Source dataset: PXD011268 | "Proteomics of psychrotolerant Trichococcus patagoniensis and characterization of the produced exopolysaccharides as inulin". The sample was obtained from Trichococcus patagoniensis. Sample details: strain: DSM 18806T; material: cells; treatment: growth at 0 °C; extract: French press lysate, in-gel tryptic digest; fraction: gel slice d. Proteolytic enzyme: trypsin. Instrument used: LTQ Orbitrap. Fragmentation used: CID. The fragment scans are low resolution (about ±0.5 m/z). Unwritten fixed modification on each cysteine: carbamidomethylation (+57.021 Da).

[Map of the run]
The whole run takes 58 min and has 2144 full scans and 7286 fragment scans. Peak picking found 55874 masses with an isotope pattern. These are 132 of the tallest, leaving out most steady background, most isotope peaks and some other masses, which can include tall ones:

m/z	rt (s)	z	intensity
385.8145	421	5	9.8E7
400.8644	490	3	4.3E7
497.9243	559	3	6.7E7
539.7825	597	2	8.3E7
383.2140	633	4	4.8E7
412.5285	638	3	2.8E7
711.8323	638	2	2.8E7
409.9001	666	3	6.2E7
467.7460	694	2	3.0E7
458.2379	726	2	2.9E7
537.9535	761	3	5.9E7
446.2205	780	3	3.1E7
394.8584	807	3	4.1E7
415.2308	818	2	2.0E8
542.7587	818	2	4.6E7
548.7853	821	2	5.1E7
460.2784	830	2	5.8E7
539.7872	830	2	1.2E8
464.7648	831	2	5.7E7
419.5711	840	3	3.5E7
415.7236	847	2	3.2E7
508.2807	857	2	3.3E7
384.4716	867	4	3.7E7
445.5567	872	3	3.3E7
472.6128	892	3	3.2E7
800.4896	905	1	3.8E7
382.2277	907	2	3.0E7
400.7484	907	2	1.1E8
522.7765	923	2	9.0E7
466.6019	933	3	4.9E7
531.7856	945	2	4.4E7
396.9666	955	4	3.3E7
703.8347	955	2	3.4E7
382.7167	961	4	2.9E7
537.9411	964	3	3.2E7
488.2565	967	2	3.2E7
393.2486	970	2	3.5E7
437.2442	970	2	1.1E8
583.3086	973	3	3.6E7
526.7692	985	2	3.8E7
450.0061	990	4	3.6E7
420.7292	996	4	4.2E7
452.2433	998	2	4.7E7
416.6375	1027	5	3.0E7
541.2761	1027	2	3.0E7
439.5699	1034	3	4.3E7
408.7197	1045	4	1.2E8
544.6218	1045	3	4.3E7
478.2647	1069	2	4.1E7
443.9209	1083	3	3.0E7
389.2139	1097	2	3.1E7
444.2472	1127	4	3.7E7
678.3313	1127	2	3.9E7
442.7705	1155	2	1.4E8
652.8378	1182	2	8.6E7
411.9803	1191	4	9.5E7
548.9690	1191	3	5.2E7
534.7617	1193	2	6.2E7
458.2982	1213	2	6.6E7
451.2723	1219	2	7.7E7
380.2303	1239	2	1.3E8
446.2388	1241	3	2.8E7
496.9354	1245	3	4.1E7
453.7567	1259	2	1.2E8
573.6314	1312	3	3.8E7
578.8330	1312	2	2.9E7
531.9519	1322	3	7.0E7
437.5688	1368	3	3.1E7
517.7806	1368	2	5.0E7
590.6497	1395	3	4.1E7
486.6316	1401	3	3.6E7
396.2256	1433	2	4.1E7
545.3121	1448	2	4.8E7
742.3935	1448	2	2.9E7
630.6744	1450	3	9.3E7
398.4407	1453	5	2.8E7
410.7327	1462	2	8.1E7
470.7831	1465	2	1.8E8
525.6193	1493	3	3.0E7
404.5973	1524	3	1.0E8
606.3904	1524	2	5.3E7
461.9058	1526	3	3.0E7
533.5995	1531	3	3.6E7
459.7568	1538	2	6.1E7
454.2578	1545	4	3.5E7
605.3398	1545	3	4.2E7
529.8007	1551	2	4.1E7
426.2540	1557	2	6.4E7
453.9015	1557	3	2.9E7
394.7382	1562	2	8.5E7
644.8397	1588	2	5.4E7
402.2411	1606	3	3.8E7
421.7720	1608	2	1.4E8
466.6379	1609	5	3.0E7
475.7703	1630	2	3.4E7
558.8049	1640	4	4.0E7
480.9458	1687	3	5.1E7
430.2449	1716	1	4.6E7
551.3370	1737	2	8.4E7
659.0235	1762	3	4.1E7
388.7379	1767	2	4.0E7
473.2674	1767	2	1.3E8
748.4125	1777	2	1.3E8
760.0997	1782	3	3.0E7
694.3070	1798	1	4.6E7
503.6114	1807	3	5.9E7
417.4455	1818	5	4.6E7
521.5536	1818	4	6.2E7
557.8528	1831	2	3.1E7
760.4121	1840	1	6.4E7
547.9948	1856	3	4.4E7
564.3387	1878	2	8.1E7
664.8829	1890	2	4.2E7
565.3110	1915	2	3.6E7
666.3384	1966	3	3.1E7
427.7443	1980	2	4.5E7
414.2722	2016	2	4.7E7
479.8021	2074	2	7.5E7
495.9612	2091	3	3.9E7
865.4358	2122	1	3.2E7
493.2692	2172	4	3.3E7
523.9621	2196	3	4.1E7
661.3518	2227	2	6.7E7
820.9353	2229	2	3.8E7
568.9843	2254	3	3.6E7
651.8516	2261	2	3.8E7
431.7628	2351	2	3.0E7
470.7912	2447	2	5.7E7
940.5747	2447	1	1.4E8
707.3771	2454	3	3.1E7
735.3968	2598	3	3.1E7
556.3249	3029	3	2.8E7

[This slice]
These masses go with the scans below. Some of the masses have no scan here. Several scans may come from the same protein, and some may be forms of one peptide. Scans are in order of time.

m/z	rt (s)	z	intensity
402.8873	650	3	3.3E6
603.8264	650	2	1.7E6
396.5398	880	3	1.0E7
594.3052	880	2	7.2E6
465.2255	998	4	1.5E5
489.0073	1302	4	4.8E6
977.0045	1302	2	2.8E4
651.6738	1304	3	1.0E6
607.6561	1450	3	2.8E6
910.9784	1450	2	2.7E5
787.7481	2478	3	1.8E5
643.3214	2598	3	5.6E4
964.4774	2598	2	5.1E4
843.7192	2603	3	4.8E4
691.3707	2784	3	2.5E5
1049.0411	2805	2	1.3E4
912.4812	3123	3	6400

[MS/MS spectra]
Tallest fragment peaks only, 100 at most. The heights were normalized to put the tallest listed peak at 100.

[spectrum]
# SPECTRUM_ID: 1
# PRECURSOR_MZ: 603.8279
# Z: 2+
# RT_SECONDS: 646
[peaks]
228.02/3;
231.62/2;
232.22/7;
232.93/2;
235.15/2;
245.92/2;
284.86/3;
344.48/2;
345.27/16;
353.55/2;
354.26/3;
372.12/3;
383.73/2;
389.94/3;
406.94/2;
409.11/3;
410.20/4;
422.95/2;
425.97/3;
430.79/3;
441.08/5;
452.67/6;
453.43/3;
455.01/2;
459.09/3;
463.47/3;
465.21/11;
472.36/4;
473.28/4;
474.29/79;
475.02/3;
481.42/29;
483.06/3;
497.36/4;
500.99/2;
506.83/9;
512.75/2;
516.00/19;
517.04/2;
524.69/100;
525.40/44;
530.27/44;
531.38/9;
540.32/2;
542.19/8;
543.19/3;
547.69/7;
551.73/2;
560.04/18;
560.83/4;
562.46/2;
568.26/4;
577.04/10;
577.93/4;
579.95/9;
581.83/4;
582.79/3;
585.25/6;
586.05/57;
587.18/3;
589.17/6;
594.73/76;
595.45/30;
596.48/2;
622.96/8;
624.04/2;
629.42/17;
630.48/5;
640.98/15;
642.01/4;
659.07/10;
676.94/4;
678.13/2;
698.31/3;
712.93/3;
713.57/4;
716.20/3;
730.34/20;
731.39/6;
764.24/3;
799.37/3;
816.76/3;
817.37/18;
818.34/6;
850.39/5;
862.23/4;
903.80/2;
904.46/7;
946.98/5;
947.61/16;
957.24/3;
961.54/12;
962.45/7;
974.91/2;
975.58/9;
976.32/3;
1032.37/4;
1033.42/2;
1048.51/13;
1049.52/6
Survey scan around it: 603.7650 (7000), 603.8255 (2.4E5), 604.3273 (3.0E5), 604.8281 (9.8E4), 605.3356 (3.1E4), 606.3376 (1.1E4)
Top candidate: SASGSSTVGKLGR - 0.99
Ions assigned:
- 232.22: y2
- 345.27: y3
- 473.28: y4
- 530.27: y5
- 629.42: y6
- 730.34: y7
- 817.37: y8
- 904.46: y9
- 961.54: y10
- 481.42: y10++
- 1048.51: y11
- 524.69: y11++
- 975.58: b11
- 1032.37: b12
- 799.37: y8-H2O
- 516.00: y11-H2O++
- 228.02: b3-H2O
- 372.12: b5-H2O
- 459.09: b6-H2O
- 716.20: b9-H2O
- 560.04: b7-H2O or y12++
- 594.73: prec-H2O++
- 531.38: y5 iso1
- 630.48: y6 iso1
- 731.39: y7 iso1
- 818.34: y8 iso1
- 962.45: y10 iso1
- 1033.42: b12 iso1
- 1049.52: y11 iso1

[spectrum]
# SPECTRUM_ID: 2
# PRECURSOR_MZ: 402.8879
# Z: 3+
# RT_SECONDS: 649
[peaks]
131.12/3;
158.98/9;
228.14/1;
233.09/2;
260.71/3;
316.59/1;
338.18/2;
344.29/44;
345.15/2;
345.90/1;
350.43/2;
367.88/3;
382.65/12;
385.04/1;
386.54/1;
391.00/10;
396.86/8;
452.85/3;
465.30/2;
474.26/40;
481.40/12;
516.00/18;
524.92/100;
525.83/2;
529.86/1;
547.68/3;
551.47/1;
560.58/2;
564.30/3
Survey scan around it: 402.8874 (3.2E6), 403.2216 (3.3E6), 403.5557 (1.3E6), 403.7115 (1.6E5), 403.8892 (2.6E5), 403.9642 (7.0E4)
Top candidate: SASGSSTVGKLGR - 0.99
Ions assigned:
- 452.85: y9++
- 481.40: y10++
- 524.92: y11++
- 158.98: b2
- 516.00: y11-H2O++
- 131.12: a2
- 396.86: prec-H2O+++

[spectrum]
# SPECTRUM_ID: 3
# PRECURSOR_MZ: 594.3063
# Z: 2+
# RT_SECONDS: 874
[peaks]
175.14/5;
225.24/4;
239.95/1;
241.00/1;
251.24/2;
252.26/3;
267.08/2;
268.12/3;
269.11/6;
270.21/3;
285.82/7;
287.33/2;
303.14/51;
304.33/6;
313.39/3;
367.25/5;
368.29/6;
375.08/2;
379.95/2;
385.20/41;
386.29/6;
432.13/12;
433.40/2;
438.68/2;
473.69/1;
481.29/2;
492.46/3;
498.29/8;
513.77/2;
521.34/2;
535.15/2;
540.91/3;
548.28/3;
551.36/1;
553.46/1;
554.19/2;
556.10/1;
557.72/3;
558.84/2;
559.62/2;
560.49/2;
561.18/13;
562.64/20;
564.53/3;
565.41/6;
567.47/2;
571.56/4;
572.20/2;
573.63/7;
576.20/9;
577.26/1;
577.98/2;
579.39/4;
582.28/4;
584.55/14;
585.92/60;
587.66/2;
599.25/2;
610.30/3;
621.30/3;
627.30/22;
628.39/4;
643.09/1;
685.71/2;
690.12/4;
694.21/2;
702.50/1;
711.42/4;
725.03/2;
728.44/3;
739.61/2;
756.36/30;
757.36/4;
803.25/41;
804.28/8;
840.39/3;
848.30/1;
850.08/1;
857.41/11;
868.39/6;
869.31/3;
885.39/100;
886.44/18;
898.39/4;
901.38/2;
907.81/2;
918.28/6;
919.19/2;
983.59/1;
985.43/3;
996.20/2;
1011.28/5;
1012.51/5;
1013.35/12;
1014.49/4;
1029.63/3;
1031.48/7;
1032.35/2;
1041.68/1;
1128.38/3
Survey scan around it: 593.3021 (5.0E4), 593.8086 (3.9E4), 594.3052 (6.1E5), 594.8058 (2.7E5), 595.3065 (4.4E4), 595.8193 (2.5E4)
Top candidate: RIDIEEEQR - 0.99
Ions assigned:
- 175.14: y1
- 303.14: y2
- 432.13: y3
- 561.18: y4
- 803.25: y6
- 918.28: y7
- 1031.48: y8
- 385.20: b3
- 498.29: b4
- 627.30: b5
- 756.36: b6
- 885.39: b7
- 1013.35: b8
- 252.26: b2-H2O
- 367.25: b3-H2O
- 368.29: b3-NH3
- 610.30: b5-NH3
- 868.39: b7-NH3
- 857.41: a7
- 985.43: a8
- 386.29: b3 iso1
- 628.39: b5 iso1
- 757.36: b6 iso1
- 804.28: y6 iso1
- 869.31: b7-NH3 iso1
- 886.44: b7 iso1
- 919.19: y7 iso1
- 1032.35: y8 iso1

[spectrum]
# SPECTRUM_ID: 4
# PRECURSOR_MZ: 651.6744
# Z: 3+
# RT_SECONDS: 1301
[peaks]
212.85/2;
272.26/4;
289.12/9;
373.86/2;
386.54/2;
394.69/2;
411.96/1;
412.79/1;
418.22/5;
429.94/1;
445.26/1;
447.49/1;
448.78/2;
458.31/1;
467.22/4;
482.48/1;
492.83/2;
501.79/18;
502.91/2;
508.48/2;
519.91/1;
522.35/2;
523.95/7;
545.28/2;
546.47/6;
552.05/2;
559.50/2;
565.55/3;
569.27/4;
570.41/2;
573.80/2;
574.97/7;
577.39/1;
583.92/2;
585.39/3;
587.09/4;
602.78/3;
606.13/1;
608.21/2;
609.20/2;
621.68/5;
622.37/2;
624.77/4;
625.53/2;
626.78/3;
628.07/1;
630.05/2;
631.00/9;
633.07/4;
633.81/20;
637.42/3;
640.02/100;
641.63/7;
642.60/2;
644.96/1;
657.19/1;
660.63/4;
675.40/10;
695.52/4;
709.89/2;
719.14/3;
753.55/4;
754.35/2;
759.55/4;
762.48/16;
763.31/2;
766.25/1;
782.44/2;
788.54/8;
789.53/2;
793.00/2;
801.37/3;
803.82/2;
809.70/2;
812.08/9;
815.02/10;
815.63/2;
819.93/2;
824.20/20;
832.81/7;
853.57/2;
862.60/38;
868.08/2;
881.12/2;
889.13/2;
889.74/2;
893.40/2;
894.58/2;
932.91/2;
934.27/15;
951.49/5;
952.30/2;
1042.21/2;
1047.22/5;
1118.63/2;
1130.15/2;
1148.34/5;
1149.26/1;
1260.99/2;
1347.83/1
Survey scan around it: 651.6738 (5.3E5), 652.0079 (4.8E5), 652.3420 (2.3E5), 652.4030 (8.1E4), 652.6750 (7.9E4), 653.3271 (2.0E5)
Top candidate: QTTVSYRDLTIEKENR - 0.99
Ions assigned:
- 289.12: y2
- 418.22: y3
- 546.47: y4
- 675.40: y5
- 788.54: y6
- 501.79: y8++
- 637.42: y10++
- 719.14: y11++
- 762.48: y12++
- 812.08: y13++
- 862.60: y14++
- 951.49: b8
- 640.02: b11++
- 272.26: y2-NH3
- 631.00: b11-H2O++
- 824.20: b14-H2O++
- 789.53: y6 iso1
- 952.30: b8 iso1

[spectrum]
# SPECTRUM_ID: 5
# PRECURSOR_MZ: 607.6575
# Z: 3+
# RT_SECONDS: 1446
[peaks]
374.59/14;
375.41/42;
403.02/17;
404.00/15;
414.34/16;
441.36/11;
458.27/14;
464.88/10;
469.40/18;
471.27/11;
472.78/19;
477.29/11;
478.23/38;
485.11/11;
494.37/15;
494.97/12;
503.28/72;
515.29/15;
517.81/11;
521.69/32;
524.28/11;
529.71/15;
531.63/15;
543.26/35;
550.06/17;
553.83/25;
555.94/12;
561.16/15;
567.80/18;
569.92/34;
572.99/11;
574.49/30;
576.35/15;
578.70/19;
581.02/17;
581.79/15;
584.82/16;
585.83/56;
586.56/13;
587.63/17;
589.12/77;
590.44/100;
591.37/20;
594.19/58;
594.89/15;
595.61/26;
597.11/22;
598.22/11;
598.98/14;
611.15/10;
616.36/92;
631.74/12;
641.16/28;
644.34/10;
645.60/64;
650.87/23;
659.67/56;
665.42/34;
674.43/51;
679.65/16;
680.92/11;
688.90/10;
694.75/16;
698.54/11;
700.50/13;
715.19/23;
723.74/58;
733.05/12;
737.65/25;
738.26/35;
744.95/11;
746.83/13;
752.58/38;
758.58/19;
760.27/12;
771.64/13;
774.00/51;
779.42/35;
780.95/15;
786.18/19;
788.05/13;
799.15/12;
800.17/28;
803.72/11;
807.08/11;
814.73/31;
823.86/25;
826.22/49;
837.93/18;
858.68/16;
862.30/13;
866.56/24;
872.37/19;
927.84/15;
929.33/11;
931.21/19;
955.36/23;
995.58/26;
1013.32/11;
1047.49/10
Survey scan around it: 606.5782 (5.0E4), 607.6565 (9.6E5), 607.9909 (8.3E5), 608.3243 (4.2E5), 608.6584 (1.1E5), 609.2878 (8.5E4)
Top candidate: NKIDVAGQESYIQTVR - 0.99
Ions assigned:
- 375.41: y3
- 503.28: y4
- 616.36: y5
- 779.42: y6
- 866.56: y7
- 995.58: y8
- 569.92: y15+++
- 471.27: b4
- 826.22: b8
- 955.36: b9
- 478.23: b9++
- 521.69: b10++
- 659.67: b12++
- 723.74: b13++
- 823.86: b15++

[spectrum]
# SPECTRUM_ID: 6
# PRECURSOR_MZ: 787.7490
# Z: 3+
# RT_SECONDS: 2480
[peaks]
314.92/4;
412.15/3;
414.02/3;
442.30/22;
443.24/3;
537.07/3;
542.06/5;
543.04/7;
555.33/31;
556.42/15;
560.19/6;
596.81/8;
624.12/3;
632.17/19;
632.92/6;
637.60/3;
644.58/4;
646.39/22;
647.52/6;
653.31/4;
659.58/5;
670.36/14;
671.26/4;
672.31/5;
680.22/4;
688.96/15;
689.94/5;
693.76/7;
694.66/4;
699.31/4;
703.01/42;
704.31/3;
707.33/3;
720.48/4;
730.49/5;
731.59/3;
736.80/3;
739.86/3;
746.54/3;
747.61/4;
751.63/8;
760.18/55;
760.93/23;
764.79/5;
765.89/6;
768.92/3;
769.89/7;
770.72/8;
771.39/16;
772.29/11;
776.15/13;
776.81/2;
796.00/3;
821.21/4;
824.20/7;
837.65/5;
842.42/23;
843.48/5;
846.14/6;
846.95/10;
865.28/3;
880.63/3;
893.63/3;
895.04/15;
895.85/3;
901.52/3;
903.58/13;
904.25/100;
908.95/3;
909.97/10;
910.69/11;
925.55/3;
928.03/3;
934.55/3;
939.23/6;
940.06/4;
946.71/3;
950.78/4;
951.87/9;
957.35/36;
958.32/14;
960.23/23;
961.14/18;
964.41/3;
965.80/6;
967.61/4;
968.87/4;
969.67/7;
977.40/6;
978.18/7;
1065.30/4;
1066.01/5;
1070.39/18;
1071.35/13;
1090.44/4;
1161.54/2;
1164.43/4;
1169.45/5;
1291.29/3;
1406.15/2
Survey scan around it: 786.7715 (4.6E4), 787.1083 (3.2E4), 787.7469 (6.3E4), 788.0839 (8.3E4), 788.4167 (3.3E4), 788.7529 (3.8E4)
Top candidate: unassigned

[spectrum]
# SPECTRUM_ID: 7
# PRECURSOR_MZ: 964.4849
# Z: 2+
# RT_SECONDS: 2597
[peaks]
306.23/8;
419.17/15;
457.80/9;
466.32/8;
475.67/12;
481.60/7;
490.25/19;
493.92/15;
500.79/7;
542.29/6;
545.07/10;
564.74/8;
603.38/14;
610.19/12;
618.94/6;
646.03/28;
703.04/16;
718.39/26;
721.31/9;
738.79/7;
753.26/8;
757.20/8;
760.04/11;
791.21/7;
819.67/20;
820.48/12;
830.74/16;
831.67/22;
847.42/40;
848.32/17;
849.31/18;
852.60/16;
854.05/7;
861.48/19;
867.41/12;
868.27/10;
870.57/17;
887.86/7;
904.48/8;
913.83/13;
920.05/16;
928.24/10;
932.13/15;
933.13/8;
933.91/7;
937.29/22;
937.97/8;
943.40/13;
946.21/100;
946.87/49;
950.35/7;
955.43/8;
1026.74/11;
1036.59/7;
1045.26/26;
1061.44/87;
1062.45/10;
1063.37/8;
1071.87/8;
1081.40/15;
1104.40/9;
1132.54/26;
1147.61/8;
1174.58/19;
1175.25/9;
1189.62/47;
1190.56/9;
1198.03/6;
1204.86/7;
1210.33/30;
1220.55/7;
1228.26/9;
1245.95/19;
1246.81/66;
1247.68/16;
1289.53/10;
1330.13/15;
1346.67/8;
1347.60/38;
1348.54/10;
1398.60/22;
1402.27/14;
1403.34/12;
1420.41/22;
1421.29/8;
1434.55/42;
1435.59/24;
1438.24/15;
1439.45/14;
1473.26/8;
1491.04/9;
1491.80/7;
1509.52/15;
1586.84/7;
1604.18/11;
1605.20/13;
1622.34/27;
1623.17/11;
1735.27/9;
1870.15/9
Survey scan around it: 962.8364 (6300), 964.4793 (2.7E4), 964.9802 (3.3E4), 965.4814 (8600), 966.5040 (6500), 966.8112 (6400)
Top candidate: TSTGFSTGGATLEDIALMR - 0.99
Ions assigned:
- 306.23: y2
- 419.17: y3
- 490.25: y4
- 603.38: y5
- 718.39: y6
- 847.42: y7
- 1061.44: y9
- 1132.54: y10
- 1189.62: y11
- 1246.81: y12
- 1347.60: y13
- 1434.55: y14
- 791.21: y15++
- 870.57: y17++
- 913.83: y18++
- 493.92: b5
- 867.41: b10
- 1081.40: b12
- 1210.33: b13
- 1509.52: b16
- 943.40: y8-NH3
- 721.31: b8-H2O
- 849.31: b10-H2O
- 950.35: b11-H2O
- 466.32: a5
- 955.43: prec-H2O++
- 848.32: y7 iso1
- 1062.45: y9 iso1
- 1190.56: y11 iso1
- 1247.68: y12 iso1
- 1348.54: y13 iso1
- 1435.59: y14 iso1

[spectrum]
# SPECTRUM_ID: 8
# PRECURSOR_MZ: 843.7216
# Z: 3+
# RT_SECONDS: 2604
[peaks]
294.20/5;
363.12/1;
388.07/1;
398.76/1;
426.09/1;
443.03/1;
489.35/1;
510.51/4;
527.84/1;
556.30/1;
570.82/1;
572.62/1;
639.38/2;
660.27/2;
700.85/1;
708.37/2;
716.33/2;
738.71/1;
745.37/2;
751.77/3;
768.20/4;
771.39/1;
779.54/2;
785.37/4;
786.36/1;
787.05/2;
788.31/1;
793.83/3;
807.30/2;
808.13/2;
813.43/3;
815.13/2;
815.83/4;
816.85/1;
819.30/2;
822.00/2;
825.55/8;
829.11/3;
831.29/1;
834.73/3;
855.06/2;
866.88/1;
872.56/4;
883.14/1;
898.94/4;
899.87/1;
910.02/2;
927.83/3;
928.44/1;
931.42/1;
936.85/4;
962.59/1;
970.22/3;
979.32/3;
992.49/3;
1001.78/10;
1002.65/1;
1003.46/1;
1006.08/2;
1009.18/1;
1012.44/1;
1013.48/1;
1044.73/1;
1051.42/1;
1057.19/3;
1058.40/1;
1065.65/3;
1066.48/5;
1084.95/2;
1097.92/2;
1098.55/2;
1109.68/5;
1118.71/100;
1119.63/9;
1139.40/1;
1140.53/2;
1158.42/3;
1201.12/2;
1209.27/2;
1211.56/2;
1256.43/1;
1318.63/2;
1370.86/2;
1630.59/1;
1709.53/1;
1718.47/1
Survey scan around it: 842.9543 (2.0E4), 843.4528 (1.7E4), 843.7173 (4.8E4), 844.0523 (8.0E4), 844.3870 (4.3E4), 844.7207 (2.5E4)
Top candidate: [-17.0265]-QDATEEEIKALCEEAKEYDFK - 0.99
Ions assigned:
- 829.11: y6
- 1158.42: y9
- 751.77: y12++
- 815.83: y13++
- 936.85: y15++
- 1001.78: y16++
- 1065.65: y17++
- 1209.27: y20++
- 898.94: b8
- 815.13: b14++
- 979.32: b17++
- 1118.71: b19++
- 927.83: y15-H2O++
- 970.22: b17-H2O++
- 899.87: b8 iso1

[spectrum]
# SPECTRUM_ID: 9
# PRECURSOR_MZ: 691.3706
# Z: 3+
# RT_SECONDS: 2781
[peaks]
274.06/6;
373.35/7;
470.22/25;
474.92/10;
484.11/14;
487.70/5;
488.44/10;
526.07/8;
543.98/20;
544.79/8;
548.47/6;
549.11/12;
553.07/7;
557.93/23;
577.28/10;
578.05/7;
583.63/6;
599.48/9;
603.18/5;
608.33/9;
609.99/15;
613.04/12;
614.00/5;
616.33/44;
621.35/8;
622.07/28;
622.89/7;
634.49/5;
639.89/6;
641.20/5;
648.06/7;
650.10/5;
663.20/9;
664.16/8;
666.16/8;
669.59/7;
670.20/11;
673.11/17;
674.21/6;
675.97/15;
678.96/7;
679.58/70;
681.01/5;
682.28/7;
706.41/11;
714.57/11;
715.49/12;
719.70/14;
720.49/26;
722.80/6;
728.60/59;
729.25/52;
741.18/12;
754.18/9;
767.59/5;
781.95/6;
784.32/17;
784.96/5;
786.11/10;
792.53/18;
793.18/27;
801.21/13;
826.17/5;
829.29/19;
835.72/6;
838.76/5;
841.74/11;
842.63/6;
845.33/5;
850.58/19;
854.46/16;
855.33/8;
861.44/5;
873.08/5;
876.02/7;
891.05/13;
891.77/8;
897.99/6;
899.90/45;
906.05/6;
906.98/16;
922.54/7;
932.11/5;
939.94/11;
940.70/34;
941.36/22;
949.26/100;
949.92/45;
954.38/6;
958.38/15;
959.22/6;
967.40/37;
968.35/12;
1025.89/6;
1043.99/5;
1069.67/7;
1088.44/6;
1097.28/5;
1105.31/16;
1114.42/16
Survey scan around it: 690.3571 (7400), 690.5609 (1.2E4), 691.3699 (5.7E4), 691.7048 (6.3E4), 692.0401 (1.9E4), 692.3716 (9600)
Top candidate: FGNTHALLLFENVQDVVR - 0.99
Ions assigned:
- 274.06: y2
- 616.33: y5
- 829.29: y7
- 958.38: y8
- 1105.31: y9
- 609.99: y10++
- 666.16: y11++
- 722.80: y12++
- 741.18: b7
- 854.46: b8
- 967.40: b9
- 484.11: b9++
- 1114.42: b10
- 557.93: b10++
- 622.07: b11++
- 679.58: b12++
- 728.60: b13++
- 793.18: b14++
- 850.58: b15++
- 899.90: b16++
- 949.26: b17++
- 470.22: y4-H2O
- 891.05: b16-H2O++
- 855.33: b8 iso1
- 959.22: y8 iso1
- 968.35: b9 iso1

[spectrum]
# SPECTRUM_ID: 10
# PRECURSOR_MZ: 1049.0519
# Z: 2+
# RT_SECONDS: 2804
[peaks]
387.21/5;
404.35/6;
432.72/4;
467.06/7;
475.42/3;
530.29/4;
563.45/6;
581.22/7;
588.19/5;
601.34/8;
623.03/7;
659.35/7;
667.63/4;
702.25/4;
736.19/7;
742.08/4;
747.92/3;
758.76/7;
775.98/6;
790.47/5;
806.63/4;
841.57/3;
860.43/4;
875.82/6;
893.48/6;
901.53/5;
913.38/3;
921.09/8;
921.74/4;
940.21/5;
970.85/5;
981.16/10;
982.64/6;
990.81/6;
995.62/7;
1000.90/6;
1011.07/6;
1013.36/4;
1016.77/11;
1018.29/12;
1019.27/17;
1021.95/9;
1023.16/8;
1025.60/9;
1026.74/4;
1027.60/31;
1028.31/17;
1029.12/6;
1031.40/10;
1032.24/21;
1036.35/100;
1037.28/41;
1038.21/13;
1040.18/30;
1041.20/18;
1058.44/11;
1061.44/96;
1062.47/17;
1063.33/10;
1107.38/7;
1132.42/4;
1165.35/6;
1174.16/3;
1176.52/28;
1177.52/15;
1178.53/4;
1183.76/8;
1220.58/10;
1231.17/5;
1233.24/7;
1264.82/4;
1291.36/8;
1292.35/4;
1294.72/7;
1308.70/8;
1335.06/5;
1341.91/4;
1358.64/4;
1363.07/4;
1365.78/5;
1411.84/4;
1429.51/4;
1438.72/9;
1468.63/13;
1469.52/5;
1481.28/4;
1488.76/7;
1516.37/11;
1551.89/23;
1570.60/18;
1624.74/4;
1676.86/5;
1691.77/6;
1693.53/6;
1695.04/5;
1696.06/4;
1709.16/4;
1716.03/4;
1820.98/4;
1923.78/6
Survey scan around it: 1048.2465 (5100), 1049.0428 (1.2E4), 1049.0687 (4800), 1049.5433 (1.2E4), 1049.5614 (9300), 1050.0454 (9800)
Top candidate: ASGGVRTYEDALAFIAAGATR - 0.99
Ions assigned:
- 659.35: y7
- 1061.44: y11
- 1176.52: y12
- 1468.63: y14
- 1036.35: b10
- 1107.38: b11
- 1220.58: b12
- 1438.72: b14
- 860.43: y9-NH3
- 1018.29: b10-H2O
- 1019.27: b10-NH3
- 601.34: a7
- 1040.18: prec-H2O++
- 1037.28: b10 iso1
- 1062.47: y11 iso1
- 1177.52: y12 iso1
- 1469.52: y14 iso1

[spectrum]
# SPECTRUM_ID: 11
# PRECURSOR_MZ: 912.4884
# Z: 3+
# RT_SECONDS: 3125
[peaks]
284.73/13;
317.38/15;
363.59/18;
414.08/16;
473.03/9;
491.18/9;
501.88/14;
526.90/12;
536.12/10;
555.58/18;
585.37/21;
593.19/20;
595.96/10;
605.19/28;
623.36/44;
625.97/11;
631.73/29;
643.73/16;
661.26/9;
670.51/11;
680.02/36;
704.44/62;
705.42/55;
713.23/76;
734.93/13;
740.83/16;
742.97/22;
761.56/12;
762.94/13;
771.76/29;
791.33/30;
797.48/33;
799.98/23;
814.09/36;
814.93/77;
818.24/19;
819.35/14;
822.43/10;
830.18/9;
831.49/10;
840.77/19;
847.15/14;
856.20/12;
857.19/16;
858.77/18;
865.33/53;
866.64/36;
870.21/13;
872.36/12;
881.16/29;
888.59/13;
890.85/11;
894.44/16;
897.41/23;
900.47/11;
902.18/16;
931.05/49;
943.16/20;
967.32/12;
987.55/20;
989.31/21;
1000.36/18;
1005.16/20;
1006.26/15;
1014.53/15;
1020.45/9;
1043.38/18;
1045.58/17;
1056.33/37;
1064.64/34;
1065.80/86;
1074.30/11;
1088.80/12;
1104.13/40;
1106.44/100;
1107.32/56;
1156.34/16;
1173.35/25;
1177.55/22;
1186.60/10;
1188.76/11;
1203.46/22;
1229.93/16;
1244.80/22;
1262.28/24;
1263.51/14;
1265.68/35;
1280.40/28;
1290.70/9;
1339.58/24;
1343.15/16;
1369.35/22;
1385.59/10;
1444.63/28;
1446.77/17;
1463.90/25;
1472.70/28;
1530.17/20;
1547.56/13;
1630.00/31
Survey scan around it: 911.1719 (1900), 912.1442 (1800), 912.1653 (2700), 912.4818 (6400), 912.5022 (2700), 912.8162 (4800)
Top candidate: ISKTDPLFTAIGDLGVTVSDVNQSTR via the M+1 peak - 0.99
Ions assigned:
- 491.18: y4
- 605.19: y5
- 704.44: y6
- 1106.44: y10
- 1547.56: y15
- 866.64: y17++
- 1203.46: y23++
- 1244.80: b12
- 1472.70: b14
- 814.93: b16++
- 865.33: b17++
- 1065.80: b21++
- 1186.60: b23++
- 1229.93: b24++
- 1107.32: y10 iso1

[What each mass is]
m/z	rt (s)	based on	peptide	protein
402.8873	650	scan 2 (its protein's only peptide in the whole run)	SASGSSTVGKLGR	Uncharacterized protein YoxC (A0A2T5IKK5) (rests on one peptide)
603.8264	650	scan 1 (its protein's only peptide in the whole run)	SASGSSTVGKLGR	Uncharacterized protein YoxC (A0A2T5IKK5) (rests on one peptide)
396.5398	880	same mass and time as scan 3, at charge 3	RIDIEEEQR	DNA-binding response OmpR family regulator (A0A2T5ILF3)
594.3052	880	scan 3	RIDIEEEQR	DNA-binding response OmpR family regulator (A0A2T5ILF3)
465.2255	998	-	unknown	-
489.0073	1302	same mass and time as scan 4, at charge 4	QTTVSYRDLTIEKENR	DNA-binding response OmpR family regulator (A0A2T5ILF3)
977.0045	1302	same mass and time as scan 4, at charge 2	QTTVSYRDLTIEKENR	DNA-binding response OmpR family regulator (A0A2T5ILF3)
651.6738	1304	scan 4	QTTVSYRDLTIEKENR	DNA-binding response OmpR family regulator (A0A2T5ILF3)
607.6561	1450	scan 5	NKIDVAGQESYIQTVR	DNA-binding response OmpR family regulator (A0A2T5ILF3)
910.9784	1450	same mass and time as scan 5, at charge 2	NKIDVAGQESYIQTVR	DNA-binding response OmpR family regulator (A0A2T5ILF3)
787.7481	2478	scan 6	unknown	-
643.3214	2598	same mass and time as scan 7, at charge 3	TSTGFSTGGATLEDIALMR	deoC
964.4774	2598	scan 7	TSTGFSTGGATLEDIALMR	deoC
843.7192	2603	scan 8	[-17.0265]-QDATEEEIKALCEEAKEYDFK	deoC
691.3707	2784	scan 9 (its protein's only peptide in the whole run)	FGNTHALLLFENVQDVVR	PTS system mannose-specific EIIAB component (A0A2T5IL11) (rests on one peptide)
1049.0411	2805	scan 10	ASGGVRTYEDALAFIAAGATR	deoC
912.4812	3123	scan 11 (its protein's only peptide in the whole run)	ISKTDPLFTAIGDLGVTVSDVNQSTR via the M+1 peak	Uncharacterized protein YoxC (A0A2T5IKK5) (rests on one peptide)

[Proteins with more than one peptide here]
- Scans 1, 2 and 11: 2 peptides of Uncharacterized protein YoxC (C8U37_109118, A0A2T5IKK5). These scans cover residues 79-104 and 119-131 of its 154 residues.
- Scans 3, 4 and 5: 3 peptides of DNA-binding response OmpR family regulator (C8U37_10722, A0A2T5ILF3). These scans cover residues 123-131, 135-150 and 210-225 of its 233 residues.
- Scans 7, 8 and 10: 3 peptides of Deoxyribose-phosphate aldolase (deoC, A0A2T5IKD9). These scans cover residues 16-36, 155-173 and 184-204 of its 221 residues.